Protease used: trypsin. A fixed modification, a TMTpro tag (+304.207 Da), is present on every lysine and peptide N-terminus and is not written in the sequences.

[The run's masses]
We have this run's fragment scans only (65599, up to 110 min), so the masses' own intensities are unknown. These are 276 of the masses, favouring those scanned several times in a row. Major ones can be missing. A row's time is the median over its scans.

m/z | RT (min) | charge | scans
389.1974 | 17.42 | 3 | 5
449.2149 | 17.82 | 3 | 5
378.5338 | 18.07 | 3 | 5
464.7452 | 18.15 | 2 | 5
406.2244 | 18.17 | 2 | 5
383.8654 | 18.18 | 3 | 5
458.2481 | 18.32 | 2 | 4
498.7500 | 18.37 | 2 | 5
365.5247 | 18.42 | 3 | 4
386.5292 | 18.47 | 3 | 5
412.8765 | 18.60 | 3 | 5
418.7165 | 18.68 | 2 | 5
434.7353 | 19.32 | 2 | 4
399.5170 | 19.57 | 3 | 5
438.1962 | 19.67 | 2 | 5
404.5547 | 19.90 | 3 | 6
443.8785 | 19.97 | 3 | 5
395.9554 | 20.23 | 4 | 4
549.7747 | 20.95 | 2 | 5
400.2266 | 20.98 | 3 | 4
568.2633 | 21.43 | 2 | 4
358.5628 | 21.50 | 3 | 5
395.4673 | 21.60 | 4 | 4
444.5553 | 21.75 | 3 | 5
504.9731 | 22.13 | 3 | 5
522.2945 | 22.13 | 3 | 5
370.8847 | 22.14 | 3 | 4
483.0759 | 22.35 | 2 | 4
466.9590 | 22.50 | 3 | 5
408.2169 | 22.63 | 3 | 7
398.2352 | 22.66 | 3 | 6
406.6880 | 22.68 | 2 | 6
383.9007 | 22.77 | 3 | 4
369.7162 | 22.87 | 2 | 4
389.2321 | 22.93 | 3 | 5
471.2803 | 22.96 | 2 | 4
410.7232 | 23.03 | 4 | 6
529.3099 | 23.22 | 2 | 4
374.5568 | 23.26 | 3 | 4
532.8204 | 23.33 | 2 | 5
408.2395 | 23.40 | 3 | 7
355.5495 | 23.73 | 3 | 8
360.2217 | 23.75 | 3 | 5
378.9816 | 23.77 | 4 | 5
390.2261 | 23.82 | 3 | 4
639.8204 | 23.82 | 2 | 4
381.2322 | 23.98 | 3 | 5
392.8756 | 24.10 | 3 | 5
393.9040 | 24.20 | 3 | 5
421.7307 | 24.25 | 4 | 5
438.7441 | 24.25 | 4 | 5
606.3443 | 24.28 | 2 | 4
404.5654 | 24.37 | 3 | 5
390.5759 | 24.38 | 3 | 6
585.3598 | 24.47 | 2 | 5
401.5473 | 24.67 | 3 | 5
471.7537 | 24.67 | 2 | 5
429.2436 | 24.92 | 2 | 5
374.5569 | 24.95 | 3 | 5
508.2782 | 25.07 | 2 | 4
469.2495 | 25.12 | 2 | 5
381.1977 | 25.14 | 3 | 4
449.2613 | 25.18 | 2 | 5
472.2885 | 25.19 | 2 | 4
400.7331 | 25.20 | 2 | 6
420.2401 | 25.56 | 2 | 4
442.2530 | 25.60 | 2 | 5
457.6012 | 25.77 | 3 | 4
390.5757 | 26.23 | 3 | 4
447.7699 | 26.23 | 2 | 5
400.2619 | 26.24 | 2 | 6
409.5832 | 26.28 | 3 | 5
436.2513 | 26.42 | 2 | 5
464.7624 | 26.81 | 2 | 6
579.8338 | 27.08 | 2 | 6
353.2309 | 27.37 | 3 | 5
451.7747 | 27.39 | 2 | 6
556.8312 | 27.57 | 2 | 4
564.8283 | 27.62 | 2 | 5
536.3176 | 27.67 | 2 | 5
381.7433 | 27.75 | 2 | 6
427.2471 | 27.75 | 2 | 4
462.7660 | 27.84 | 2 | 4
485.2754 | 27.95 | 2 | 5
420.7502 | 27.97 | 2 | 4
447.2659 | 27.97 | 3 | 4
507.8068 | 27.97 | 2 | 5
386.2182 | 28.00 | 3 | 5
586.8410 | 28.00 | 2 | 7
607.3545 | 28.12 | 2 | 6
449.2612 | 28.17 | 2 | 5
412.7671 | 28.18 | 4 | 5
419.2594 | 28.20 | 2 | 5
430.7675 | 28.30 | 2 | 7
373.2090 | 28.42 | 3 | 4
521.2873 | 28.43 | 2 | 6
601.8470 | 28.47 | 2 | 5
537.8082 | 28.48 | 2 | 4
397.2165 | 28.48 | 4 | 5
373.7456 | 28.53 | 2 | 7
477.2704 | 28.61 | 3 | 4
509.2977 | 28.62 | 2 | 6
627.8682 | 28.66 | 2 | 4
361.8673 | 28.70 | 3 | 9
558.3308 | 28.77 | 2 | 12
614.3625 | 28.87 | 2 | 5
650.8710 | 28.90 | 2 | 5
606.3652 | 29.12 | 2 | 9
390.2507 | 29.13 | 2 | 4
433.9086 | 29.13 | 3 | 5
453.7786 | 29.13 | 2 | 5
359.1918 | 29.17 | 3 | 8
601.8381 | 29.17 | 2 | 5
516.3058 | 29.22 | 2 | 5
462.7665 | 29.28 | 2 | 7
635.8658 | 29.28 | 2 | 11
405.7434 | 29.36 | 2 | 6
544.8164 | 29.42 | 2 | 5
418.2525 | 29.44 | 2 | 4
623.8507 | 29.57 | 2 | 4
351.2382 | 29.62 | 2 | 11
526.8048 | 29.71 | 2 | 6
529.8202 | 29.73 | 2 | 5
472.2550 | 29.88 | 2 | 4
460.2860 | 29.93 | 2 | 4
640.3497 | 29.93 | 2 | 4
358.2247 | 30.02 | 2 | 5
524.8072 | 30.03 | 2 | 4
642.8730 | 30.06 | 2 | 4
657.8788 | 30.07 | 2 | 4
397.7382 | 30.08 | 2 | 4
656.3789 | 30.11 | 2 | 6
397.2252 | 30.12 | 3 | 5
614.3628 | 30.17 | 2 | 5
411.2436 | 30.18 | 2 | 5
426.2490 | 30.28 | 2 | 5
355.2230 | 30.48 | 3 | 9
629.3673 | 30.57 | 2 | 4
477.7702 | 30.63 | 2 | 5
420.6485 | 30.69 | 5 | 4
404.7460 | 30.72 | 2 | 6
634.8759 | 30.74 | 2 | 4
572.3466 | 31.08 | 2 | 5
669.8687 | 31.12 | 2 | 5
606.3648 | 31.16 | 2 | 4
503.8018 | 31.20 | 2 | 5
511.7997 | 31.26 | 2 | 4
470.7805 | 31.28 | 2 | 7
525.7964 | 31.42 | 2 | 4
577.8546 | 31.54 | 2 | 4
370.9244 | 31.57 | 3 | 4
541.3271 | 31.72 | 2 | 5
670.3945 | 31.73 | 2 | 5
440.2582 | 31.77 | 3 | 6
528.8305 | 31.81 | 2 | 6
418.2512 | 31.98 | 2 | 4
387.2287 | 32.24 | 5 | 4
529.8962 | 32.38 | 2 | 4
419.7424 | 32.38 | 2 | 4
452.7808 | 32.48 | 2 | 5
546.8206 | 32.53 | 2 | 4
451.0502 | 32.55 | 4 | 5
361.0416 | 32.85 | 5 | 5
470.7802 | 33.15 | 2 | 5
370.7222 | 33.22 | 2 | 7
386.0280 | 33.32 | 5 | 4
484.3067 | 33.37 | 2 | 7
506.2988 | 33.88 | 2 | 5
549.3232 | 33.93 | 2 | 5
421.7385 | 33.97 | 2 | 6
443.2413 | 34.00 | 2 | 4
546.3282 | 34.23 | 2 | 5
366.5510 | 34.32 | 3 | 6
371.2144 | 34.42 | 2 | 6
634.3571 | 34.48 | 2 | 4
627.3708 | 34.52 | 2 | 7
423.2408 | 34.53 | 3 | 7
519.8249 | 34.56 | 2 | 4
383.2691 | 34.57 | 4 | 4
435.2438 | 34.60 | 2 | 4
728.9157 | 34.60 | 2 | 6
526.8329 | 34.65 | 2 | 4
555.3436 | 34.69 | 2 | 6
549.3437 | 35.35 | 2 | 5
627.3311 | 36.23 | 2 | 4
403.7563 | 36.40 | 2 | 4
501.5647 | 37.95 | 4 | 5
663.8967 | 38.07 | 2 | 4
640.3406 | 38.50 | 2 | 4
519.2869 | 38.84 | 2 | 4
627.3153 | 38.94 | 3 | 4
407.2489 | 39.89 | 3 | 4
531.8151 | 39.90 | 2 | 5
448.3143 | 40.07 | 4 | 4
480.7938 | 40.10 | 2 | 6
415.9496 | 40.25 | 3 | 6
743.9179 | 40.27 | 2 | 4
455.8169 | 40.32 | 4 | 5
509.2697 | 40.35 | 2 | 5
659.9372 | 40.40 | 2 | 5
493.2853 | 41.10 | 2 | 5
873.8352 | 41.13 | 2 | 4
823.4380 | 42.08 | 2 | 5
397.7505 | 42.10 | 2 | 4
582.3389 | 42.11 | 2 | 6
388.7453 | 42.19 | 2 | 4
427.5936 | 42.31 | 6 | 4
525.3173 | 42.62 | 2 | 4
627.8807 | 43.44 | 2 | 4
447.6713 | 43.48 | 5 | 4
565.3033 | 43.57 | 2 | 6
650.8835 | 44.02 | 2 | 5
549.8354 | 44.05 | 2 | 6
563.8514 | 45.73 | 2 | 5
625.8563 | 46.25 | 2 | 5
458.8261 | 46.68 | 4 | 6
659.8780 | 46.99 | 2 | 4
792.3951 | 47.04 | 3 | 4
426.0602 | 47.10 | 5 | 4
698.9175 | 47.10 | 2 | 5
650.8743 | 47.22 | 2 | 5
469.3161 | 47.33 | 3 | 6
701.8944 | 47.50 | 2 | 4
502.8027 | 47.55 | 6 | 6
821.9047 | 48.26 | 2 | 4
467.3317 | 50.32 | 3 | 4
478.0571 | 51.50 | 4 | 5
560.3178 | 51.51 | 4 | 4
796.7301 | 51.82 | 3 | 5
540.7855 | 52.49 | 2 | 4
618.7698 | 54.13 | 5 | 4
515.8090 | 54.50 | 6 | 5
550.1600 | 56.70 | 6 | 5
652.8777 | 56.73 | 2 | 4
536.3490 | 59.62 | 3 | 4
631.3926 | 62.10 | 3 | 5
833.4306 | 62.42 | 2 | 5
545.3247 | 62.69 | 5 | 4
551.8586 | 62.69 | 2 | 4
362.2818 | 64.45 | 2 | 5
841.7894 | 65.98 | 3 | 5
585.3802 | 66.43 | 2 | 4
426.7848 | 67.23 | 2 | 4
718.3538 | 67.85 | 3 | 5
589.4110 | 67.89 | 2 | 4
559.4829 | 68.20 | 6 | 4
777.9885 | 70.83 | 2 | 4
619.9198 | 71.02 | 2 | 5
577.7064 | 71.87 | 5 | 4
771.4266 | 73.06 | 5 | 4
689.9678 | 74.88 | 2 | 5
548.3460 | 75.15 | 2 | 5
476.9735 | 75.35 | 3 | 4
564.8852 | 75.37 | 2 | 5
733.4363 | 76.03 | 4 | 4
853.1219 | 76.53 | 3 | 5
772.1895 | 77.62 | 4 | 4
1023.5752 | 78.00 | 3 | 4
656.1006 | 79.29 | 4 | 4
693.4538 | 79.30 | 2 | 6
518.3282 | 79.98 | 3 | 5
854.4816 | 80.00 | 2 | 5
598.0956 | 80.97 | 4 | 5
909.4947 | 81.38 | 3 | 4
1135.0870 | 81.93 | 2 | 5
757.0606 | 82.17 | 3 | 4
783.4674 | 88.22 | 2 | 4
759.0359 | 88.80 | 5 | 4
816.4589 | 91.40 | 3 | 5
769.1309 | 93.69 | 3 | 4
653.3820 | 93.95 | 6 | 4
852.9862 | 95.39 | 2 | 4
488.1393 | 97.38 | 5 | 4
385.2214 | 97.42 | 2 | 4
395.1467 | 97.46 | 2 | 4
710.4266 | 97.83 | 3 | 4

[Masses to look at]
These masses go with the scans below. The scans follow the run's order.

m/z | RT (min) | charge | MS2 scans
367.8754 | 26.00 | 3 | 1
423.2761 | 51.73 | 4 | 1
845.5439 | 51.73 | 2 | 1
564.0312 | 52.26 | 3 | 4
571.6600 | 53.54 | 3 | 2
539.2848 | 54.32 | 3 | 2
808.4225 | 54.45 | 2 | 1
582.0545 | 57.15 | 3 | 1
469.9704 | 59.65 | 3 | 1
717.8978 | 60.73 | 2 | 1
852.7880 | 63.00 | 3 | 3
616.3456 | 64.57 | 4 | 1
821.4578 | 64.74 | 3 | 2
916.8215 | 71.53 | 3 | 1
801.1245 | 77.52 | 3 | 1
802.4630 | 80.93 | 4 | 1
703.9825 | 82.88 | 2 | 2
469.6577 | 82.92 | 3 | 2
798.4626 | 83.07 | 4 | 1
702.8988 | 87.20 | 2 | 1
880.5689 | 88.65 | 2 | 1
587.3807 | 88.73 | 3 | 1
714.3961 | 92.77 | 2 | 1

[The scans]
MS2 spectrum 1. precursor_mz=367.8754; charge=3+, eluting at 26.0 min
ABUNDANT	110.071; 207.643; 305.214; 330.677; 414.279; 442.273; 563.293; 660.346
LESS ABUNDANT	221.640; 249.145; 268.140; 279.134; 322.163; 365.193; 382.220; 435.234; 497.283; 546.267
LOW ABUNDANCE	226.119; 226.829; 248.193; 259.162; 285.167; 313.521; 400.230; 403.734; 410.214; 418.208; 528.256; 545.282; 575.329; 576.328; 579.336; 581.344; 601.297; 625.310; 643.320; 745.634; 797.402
Putative IDs: unidentified

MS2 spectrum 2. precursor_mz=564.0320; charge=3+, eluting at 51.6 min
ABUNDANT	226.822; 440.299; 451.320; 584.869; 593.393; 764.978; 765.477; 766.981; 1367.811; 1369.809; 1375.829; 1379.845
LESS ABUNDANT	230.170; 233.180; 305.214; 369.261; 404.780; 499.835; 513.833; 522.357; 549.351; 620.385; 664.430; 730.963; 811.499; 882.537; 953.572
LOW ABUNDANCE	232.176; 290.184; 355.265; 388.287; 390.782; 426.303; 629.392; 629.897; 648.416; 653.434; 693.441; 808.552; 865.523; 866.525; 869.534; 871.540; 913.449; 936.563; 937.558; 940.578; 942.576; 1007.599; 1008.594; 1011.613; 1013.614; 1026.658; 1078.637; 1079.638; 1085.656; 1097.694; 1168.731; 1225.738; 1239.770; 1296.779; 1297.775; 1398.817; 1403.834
Putative IDs:
#1 KAAFAAAK (0.99)
Annotated peaks:
ion	m/z
y1	451.320
y2	522.357
y3	593.393
y4	664.430
y5	811.499
y6	882.537
y7	953.572
b1^2	369.261
b2	808.552
b2^2	404.780
b3^2	440.299
b4	1026.658
b4^2	513.833
b5	1097.694
b5^2	549.351
b6	1168.731
b6^2	584.869
b7	1239.770
b7^2	620.385
intact tag	305.214

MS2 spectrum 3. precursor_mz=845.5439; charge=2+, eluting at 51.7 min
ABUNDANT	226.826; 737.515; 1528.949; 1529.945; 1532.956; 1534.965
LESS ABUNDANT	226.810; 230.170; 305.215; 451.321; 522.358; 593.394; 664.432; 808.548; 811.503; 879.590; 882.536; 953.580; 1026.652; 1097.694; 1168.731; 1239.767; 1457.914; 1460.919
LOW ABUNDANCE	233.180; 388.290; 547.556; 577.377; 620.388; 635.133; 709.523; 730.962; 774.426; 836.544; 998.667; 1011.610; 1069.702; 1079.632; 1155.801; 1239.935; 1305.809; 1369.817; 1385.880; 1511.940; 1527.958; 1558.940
The same neutral mass as scan 2, in a different charge state and at about the same time. Recurring here: scan 2's b7^2, y1, y2, y3, y4, y5, y6 and y7.
Putative IDs:
#1 KAAFAAAK (0.99)
Annotated peaks:
ion	m/z
y1	451.321
y2	522.358
y3	593.394
y4	664.432
y5	811.503
y6	882.536
y7	953.580
b1	737.515
b2	808.548
b3	879.590
b4	1026.652
b5	1097.694
b6	1168.731
b7	1239.767
b7^2	620.388
a1	709.523
a4	998.667
a5	1069.702
precursor-H2O^2	836.544
intact tag	305.215

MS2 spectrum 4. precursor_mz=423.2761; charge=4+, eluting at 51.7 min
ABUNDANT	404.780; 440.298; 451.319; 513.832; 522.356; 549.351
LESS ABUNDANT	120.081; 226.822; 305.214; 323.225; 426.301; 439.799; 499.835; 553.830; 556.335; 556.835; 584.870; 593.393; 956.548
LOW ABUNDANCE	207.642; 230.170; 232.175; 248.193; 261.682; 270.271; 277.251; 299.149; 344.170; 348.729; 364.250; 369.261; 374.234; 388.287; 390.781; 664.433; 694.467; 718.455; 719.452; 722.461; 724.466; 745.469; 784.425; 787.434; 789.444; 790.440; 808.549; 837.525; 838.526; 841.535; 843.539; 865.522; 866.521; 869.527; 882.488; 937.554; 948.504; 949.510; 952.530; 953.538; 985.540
Same neutral mass as scan 2, in a different charge state and at about the same time. Shared peaks include that scan's b3^2, b4^2, b5^2, b6^2, y1, y2, y3 and y4.
Putative IDs:
#1 KAAFAAAK (0.99)
Annotated peaks:
ion	m/z
y1	451.319
y2	522.356
y2^2	261.682
y3	593.393
y4	664.433
b1^2	369.261
b2	808.549
b2^2	404.780
b3^2	440.298
b4^2	513.832
b5^2	549.351
b6^2	584.870
F immonium	120.081
intact tag	305.214

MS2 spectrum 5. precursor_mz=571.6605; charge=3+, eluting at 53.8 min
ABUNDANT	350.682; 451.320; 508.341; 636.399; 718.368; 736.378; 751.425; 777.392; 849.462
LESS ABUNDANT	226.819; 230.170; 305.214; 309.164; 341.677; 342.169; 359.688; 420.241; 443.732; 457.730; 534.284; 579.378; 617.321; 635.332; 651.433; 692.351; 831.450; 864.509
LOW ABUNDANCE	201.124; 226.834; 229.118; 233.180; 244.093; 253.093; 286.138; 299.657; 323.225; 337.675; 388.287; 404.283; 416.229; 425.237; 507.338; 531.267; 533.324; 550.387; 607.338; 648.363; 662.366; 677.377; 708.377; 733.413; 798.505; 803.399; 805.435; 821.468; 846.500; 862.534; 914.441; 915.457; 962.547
Putative IDs:
#1 DNTTIIDGAGK (0.99)
Annotated peaks:
ion	m/z
y1	451.320
y2	508.341
y3	579.378
y4	636.399
y5	751.425
y6	864.509
b1	420.241
b2	534.284
b3	635.332
b4	736.378
b5	849.462
b6	962.547
y5-H2O	733.413
y6-H2O	846.500
b3-H2O	617.321
b4-H2O	718.368
b5-H2O	831.450
a3	607.338
a5	821.468
int. ID-CO	201.124
int. ID	229.118
int. DGA	244.093
int. IDG	286.138
intact tag	305.214

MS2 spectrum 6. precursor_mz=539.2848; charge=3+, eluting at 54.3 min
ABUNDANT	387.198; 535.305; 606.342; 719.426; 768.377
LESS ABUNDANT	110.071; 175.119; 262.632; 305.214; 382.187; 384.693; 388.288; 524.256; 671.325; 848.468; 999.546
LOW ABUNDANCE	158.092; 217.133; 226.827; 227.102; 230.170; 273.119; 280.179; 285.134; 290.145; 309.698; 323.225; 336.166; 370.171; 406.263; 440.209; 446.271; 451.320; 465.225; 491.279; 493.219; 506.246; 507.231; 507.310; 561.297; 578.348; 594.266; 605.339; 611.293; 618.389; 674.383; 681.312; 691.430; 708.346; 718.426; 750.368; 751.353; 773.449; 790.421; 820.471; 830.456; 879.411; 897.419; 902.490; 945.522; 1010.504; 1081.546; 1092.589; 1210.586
Putative IDs:
#1 TEALEPFHPDR (0.99)
Annotated peaks:
ion	m/z
y1	175.119
y2	290.145
y3	387.198
y4	524.256
y4^2	262.632
y5	671.325
y5^2	336.166
y6	768.377
y6^2	384.693
y7	897.419
y8	1010.504
y9	1081.546
y10	1210.586
b1	406.263
b2	535.305
b3	606.342
b4	719.426
b5	848.468
b6	945.522
b7	1092.589
y1-NH3	158.092
y2-NH3	273.119
y3-NH3	370.171
y4-H2O	506.246
y4-NH3	507.231
y6-H2O	750.368
y6-NH3	751.353
y7-H2O	879.411
y7-H2O^2	440.209
b5-H2O	830.456
a2	507.310
a3	578.348
a4	691.430
a5	820.471
int. EP	227.102
int. FH	285.134
int. PFH	382.187
int. PFHPD	594.266
H immonium	110.071
intact tag	305.214

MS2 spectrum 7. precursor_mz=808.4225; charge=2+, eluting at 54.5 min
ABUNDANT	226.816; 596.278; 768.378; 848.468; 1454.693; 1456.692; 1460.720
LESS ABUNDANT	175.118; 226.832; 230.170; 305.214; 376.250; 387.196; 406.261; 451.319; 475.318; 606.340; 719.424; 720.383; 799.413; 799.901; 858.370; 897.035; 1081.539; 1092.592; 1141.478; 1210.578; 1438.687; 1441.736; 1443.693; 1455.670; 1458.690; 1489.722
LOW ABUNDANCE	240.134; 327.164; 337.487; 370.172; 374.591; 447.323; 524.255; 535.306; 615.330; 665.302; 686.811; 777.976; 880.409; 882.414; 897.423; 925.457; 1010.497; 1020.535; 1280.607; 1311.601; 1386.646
The same neutral mass as scan 6, at another charge and at about the same time. The peaks in common include scan 6's y1, y3, y4, y6, y7, y8, y9 and y10.
Putative IDs:
#1 TEALEPFHPDR (0.99)
Annotated peaks:
ion	m/z
y1	175.118
y3	387.196
y4	524.255
y6	768.378
y7	897.423
y8	1010.497
y9	1081.539
y10	1210.578
b1	406.261
b2	535.306
b3	606.340
b4	719.424
b5	848.468
b7	1092.592
b8^2	615.330
b10	1441.736
y3-NH3	370.172
y5-H2O^2	327.164
y7-NH3	880.409
precursor-H2O^2	799.413
precursor-NH3^2	799.901
intact tag	305.214

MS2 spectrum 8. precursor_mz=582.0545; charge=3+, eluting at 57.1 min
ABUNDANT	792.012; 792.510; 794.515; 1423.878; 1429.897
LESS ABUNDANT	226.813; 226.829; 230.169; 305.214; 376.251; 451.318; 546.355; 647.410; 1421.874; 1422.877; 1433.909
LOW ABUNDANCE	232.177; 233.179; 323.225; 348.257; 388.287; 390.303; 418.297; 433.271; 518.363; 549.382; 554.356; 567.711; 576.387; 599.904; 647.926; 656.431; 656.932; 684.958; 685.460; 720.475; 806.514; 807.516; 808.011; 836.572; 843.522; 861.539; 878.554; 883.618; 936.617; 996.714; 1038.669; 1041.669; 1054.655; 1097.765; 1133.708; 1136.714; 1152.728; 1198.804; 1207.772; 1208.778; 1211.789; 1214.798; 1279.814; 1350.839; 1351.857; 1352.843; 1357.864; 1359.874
Putative IDs:
#1 AGLTTLKK (0.99)
Annotated peaks:
ion	m/z
y1	451.318
y2	883.618
y3	996.714
y4	1097.765
y4^2	549.382
y5	1198.804
y5^2	599.904
y7^2	684.958
b1	376.251
b2	433.271
b3	546.355
b4	647.410
b6	861.539
y6-NH3^2	647.926
y7-NH3	1351.857
b6-H2O	843.522
a1	348.257
a3	518.363
precursor-NH3^3	576.387
intact tag	305.214
y7^2 iso1	685.460

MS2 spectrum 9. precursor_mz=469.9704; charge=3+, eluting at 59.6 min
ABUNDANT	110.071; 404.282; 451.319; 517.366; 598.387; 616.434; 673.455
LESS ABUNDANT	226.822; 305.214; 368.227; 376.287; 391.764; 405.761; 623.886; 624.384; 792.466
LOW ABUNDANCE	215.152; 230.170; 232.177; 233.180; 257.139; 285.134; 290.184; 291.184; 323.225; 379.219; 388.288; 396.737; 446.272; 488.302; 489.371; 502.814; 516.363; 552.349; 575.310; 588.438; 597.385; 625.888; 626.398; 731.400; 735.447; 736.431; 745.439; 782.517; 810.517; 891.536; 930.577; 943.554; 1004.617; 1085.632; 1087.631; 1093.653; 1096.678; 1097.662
Putative IDs:
#1 VIVGHFK (0.99)
Annotated peaks:
ion	m/z
y1	451.319
y2	598.387
y3	735.447
y3^2	368.227
y4	792.466
y4^2	396.737
y5	891.536
y5^2	446.272
y6	1004.617
y6^2	502.814
b1	404.282
b2	517.366
b3	616.434
b4	673.455
b5	810.517
b5^2	405.761
y2-NH3^2	291.184
a1	376.287
a2	489.371
a3	588.438
a5	782.517
int. HF-CO	257.139
int. HF	285.134
H immonium	110.071
intact tag	305.214

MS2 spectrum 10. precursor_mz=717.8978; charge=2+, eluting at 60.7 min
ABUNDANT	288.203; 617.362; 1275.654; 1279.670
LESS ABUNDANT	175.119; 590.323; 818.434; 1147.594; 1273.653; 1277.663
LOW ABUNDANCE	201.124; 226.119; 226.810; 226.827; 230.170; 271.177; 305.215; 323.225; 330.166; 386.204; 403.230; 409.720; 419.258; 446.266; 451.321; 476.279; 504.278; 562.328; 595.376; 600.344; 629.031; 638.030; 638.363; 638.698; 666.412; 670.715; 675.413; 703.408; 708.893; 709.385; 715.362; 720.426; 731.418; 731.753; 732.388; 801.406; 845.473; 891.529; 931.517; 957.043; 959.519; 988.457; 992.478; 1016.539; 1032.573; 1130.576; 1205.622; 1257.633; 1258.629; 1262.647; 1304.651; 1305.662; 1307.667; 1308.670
Putative IDs:
#1 NGNIDLTDLR (0.99)
Annotated peaks:
ion	m/z
y1	175.119
y2	288.203
y3	403.230
y4	504.278
y5	617.362
y6	732.388
y7	845.473
y8	959.519
y9	1016.539
b1	419.258
b2	476.279
b3	590.323
b4	703.408
b5	818.434
b6	931.517
b7	1032.573
b8	1147.594
y2-NH3	271.177
y3-NH3	386.204
y6-NH3	715.362
b5-NH3	801.406
b8-NH3	1130.576
a3	562.328
a4	675.413
precursor-H2O^2	708.893
precursor-NH3^2	709.385
int. DLT	330.166
intact tag	305.215

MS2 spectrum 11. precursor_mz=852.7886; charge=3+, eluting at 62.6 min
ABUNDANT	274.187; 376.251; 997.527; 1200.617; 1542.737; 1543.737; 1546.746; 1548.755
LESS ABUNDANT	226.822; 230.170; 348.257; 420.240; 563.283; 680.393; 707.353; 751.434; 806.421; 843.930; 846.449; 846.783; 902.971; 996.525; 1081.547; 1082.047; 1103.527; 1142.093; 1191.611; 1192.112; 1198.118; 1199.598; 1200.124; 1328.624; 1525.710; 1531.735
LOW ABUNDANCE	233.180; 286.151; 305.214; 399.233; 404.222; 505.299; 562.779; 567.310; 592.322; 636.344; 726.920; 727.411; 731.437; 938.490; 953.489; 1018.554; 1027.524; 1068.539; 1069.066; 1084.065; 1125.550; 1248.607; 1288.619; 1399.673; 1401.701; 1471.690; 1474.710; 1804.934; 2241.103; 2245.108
Putative IDs:
#1 DFIAPGKDEETQNLDVR at M+1 (0.99)
Annotated peaks:
ion	m/z
y2	274.187
y9	1103.527
y13	1804.934
y13^2	902.971
y14^2	938.490
b1	420.240
b2	567.310
b3	680.393
b4	751.434
b8^2	726.920
b13^2	1027.524
precursor-H2O^3	846.449
precursor-NH3^3	846.783
intact tag	305.214

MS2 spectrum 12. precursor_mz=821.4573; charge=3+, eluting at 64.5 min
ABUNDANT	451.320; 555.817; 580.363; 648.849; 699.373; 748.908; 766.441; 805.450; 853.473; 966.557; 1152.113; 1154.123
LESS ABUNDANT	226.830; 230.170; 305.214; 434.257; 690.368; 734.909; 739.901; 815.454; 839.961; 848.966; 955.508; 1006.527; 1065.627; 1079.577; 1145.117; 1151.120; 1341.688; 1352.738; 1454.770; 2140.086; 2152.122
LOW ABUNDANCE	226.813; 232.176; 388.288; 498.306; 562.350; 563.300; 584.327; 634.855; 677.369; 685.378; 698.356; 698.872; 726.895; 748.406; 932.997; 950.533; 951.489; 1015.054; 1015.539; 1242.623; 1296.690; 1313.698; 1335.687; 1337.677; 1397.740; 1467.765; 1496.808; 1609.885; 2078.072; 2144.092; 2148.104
Putative IDs:
#1 EEKDGETVISWEK (0.99)
Annotated peaks:
ion	m/z
y1	451.320
y2	580.363
y3	766.441
y4	853.473
y5	966.557
y6	1065.627
y9	1352.738
y10	1467.765
y11^2	950.533
y12^2	1015.054
b1	434.257
b2	563.300
b3^2	498.306
b4^2	555.817
b5^2	584.327
b6	1296.690
b6^2	648.849
b7	1397.740
b7^2	699.373
b8	1496.808
b8^2	748.908
b9	1609.885
b9^2	805.450
b10^2	848.966
b12^2	1006.527
y2-H2O	562.350
b7-H2O^2	690.368
b8-H2O^2	739.901
b10-H2O^2	839.961
b11-H2O^2	932.997
precursor-H2O^3	815.454
intact tag	305.214

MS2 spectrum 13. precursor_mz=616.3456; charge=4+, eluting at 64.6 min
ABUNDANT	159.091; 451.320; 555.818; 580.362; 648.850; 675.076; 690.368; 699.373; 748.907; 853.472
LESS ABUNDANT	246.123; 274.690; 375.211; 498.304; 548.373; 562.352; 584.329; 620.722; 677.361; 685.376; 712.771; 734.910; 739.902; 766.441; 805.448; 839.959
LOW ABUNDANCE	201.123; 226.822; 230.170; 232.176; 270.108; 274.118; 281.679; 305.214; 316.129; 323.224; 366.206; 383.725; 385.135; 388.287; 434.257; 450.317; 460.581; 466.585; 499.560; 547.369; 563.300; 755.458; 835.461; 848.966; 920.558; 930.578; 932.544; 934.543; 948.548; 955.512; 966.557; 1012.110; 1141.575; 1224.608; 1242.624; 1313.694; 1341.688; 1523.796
Same neutral mass as scan 12, in a different charge state and at about the same time. Recurring here: scan 12's b8^2, b9^2, b10^2, y1, y2, y3, y4 and y5.
Putative IDs:
#1 EEKDGETVISWEK (0.99)
Annotated peaks:
ion	m/z
y1	451.320
y2	580.362
y3	766.441
y3^2	383.725
y4	853.472
y5	966.557
b1	434.257
b2	563.300
b3^2	498.304
b4^2	555.818
b5^2	584.329
b6^2	648.850
b7^2	699.373
b8^2	748.907
b9^2	805.448
b10^2	848.966
y2-H2O	562.352
y2-H2O^2	281.679
y3-NH3^2	375.211
y4-H2O	835.461
y5-H2O	948.548
b7-H2O^2	690.368
b8-H2O^2	739.902
b10-H2O^2	839.959
int. TV	201.123
int. SW-CO	246.123
int. SW	274.118
int. WE	316.129
W immonium	159.091
intact tag	305.214

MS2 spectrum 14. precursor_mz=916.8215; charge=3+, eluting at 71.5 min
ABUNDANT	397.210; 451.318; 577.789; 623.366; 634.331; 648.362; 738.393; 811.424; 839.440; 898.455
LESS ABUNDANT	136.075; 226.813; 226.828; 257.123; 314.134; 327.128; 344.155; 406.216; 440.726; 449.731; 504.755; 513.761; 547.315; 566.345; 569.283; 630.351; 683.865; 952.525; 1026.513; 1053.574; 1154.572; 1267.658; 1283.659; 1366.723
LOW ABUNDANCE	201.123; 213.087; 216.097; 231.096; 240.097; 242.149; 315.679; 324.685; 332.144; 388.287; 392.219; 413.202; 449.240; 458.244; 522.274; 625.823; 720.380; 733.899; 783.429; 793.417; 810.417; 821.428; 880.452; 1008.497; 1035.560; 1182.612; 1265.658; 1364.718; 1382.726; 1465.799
Putative IDs:
#1 GGQTYSQQLVVTETLTDGDK (0.99)
Annotated peaks:
ion	m/z
y1	451.318
y2	566.345
y3	623.366
y4	738.393
y5	839.440
y6	952.525
y7	1053.574
y8	1182.612
y9	1283.659
y10	1382.726
b3	547.315
b4	648.362
b5	811.424
b6	898.455
b7	1026.513
b8	1154.572
b9	1267.658
b10	1366.723
b11	1465.799
y4-H2O	720.380
y5-H2O	821.428
y7-H2O	1035.560
y9-H2O	1265.658
y10-H2O	1364.718
b4-H2O	630.351
b5-H2O	793.417
b6-H2O	880.452
b7-H2O	1008.497
a5	783.429
int. VT	201.123
int. TE-H2O	213.087
int. SQ	216.097
int. TE	231.096
int. QL	242.149
int. QQ	257.123
int. TET-H2O	314.134
int. TET	332.144
int. SQQ	344.155
Y immonium	136.075

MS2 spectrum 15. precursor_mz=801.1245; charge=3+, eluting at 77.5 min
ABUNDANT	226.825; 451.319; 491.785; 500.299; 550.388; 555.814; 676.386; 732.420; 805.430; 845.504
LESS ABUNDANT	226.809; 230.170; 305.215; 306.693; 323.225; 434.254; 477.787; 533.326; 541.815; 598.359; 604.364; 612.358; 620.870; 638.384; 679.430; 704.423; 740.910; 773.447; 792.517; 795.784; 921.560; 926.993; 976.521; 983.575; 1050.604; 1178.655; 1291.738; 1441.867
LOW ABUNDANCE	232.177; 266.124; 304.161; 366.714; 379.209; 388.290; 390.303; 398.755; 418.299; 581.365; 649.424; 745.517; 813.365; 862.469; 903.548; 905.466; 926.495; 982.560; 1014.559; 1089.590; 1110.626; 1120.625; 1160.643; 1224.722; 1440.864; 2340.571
Putative IDs:
#1 EVAQLHQIQEELEVK (0.99)
Annotated peaks:
ion	m/z
y1	451.319
y2	550.388
y3	679.430
y4	792.517
y5	921.560
y6	1050.604
y7	1178.655
y8	1291.738
b1	434.254
b2	533.326
b3	604.364
b4	732.420
b5	845.504
b6	982.560
b6^2	491.785
b7	1110.626
b7^2	555.814
b8^2	612.358
b9^2	676.386
b10^2	740.910
b11^2	805.430
b13^2	926.495
y5-H2O	903.548
y7-H2O	1160.643
a4	704.423
int. HQ	266.124
int. QLH	379.209
intact tag	305.215
b13^2 iso1	926.993

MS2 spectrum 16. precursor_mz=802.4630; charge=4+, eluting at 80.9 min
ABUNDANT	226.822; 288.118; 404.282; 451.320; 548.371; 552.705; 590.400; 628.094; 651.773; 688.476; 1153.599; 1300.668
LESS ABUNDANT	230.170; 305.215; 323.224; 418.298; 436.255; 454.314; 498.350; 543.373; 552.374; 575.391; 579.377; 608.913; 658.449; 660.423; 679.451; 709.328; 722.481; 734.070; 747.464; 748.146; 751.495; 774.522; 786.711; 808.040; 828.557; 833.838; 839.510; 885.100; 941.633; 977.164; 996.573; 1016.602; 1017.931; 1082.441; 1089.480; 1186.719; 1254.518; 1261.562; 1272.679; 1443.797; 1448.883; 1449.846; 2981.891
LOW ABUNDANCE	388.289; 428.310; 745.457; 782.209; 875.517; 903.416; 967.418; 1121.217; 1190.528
Putative IDs:
#1 LKKPLYILATADEETSM[Oxidation]AGAR (0.99)
Annotated peaks:
ion	m/z
y7	709.328
y9	967.418
y10	1082.441
y12	1254.518
b1	418.298
b3^3	428.310
b5^3	498.350
b6^2	828.557
b6^3	552.705
b7^2	885.100
b7^3	590.400
b8^2	941.633
b8^3	628.094
b9^2	977.164
b9^3	651.773
y9-CH4SO	903.416
y11-CH4SO	1089.480
y12-CH4SO	1190.528
y13-CH4SO	1261.562
int. TAD	288.118
intact tag	305.215

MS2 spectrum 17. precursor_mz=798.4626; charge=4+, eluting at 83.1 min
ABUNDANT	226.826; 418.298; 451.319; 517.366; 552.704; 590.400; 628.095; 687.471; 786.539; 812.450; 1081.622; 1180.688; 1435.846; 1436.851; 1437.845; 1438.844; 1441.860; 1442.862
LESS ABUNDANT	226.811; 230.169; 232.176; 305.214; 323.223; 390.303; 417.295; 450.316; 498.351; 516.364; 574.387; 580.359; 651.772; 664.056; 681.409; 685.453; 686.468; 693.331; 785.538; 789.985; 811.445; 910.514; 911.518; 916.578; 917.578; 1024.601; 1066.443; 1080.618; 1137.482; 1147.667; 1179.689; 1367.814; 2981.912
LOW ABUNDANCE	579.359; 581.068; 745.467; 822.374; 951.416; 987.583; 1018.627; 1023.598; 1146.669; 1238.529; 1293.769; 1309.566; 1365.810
Relative to scan 16, the neutral mass is about 16.00 Da lighter. The peaks in common include that scan's b1, b5^3, b6^3, b7^3, b8^3 and b9^3. Shifted by that mass: scan 16's y7 to 693.331, y9 to 951.416, y10 to 1066.443, y12 to 1238.529.
Putative IDs:
#1 LKKPLYILATADEETSMAGAR (0.99)
Annotated peaks:
ion	m/z
y7	693.331
y8	822.374
y9	951.416
y10	1066.443
y11	1137.482
y12	1238.529
y13	1309.566
b1	418.298
b5^3	498.351
b6^3	552.704
b7^3	590.400
b8^3	628.095
b9^3	651.772
b10^3	685.453
a1	390.303
intact tag	305.214

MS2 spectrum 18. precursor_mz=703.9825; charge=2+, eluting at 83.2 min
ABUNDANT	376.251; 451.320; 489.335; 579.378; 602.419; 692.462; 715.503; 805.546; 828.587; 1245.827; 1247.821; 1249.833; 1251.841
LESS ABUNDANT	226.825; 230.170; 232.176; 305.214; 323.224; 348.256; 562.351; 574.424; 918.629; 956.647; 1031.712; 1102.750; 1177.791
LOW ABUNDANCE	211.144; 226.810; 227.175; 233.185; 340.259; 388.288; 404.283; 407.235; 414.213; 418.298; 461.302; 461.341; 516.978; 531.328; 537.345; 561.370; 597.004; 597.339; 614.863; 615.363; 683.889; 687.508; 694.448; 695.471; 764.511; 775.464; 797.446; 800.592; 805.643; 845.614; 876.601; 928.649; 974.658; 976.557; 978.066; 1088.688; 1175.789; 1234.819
Putative IDs:
#1 ALLLLQK (0.99)
Annotated peaks:
ion	m/z
y1	451.320
y2	579.378
y3	692.462
y4	805.546
y5	918.629
y6	1031.712
b1	376.251
b2	489.335
b3	602.419
b4	715.503
b5	828.587
b6	956.647
y2-H2O	561.370
y2-NH3	562.351
a1	348.256
a2	461.341
a3	574.424
a4	687.508
a5	800.592
a6	928.649
precursor-NH3^2	695.471
int. LL	227.175
int. LLL	340.259
intact tag	305.214

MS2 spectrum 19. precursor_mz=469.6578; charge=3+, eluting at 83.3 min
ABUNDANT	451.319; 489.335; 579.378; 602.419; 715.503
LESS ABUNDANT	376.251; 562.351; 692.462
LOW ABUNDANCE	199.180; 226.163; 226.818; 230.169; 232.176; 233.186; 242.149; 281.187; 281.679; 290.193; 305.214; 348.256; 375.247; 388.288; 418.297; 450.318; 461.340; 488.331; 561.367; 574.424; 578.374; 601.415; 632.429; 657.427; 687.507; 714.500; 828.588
Same neutral mass as scan 18, in a different charge state and at about the same time. Shared peaks include that scan's b1, b2, b3, b4, b5, y1, y2 and y3.
Putative IDs:
#1 ALLLLQK (0.98)
Annotated peaks:
ion	m/z
y1	451.319
y1^2	226.163
y2	579.378
y2^2	290.193
y3	692.462
b1	376.251
b2	489.335
b3	602.419
b4	715.503
b5	828.588
y2-H2O	561.367
y2-NH3	562.351
y2-NH3^2	281.679
a1	348.256
a2	461.340
a3	574.424
a4	687.507
int. LQ	242.149
intact tag	305.214

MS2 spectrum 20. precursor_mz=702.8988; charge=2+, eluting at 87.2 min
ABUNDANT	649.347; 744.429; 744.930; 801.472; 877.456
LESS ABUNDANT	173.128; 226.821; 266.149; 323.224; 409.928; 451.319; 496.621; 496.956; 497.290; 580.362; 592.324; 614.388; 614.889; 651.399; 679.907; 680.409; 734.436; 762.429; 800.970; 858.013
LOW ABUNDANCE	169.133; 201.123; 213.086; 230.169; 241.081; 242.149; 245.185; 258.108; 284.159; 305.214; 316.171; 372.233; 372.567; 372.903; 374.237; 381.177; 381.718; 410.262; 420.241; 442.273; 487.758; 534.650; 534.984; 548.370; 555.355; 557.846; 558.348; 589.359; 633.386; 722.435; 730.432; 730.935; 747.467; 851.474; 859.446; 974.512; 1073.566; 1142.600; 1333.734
Putative IDs:
#1 DATGIDPVSLI (0.99)
Annotated peaks:
ion	m/z
y2	245.185
b1	420.241
b3	592.324
b4	649.347
b5	762.429
b6	877.456
b7	974.512
b6-H2O	859.446
b9-H2O	1142.600
a5	734.436
int. PVS-H2O	266.149
int. PVS	284.159
intact tag	305.214

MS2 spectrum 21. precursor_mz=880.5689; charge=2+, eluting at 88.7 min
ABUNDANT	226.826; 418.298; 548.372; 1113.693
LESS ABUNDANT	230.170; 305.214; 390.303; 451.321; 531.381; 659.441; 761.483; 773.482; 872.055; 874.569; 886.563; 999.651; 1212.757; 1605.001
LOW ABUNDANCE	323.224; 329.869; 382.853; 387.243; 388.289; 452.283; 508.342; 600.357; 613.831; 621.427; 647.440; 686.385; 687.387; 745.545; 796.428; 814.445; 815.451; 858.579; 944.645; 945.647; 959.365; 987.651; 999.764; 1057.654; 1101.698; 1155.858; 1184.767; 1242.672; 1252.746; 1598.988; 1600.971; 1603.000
Putative IDs:
#1 LLQNLLNVPK (0.99)
Annotated peaks:
ion	m/z
y1	451.321
y2	548.372
y3	647.440
y4	761.483
y5	874.569
y6	987.651
y7	1101.698
b1	418.298
b2	531.381
b3	659.441
b4	773.482
b5	886.563
b6	999.651
b7	1113.693
b8	1212.757
a1	390.303
a8	1184.767
precursor-NH3^2	872.055
intact tag	305.214
Likely interfering peptide: FFSQPLLLGK, charge 2, m/z 879.54; its peaks: y2 508.342, y3 621.427, b3 686.385, b4 814.445, y6 944.645

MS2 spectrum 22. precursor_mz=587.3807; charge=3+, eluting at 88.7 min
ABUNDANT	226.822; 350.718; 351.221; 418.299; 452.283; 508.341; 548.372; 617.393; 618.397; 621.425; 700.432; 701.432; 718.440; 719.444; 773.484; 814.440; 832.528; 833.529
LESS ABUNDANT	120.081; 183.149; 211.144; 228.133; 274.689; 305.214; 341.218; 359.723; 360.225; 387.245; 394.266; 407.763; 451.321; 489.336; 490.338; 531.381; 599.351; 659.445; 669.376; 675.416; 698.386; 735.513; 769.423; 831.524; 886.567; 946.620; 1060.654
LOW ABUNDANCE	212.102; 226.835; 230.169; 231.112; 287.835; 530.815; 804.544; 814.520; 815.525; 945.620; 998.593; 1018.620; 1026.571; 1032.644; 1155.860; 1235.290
Same neutral mass as scan 21, at another charge and at about the same time. The peaks in common include that scan's b1, b2, b3, b4, b5, y1 and y2.
Putative IDs:
#1 LLQNLLNVPK (0.99)
Annotated peaks:
ion	m/z
y1	451.321
y2	548.372
y2^2	274.689
b1	418.299
b2	531.381
b3	659.445
b4	773.484
b5	886.567
intact tag	305.214

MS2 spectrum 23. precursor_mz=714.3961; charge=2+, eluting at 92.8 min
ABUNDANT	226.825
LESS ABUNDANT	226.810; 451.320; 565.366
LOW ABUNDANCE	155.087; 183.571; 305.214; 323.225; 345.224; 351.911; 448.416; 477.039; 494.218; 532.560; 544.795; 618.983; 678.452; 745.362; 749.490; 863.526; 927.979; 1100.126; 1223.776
Putative IDs: no confident match

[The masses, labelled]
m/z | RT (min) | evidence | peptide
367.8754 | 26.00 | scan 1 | unknown
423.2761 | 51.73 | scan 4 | KAAFAAAK
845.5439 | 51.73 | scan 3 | KAAFAAAK
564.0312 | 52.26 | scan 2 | KAAFAAAK
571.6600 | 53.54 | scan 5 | DNTTIIDGAGK
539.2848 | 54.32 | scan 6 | TEALEPFHPDR
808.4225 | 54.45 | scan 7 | TEALEPFHPDR
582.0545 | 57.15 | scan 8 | AGLTTLKK
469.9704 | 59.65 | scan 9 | VIVGHFK
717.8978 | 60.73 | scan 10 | NGNIDLTDLR
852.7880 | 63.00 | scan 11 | DFIAPGKDEETQNLDVR at M+1
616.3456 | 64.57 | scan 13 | EEKDGETVISWEK
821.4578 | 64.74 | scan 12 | EEKDGETVISWEK
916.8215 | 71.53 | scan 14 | GGQTYSQQLVVTETLTDGDK
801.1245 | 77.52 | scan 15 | EVAQLHQIQEELEVK
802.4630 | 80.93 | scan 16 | LKKPLYILATADEETSM[Oxidation]AGAR
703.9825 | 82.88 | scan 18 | ALLLLQK
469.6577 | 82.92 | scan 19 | ALLLLQK
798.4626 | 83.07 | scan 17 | LKKPLYILATADEETSMAGAR
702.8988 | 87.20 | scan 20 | DATGIDPVSLI
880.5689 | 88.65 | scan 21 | LLQNLLNVPK
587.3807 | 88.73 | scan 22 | LLQNLLNVPK
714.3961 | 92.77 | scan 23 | unknown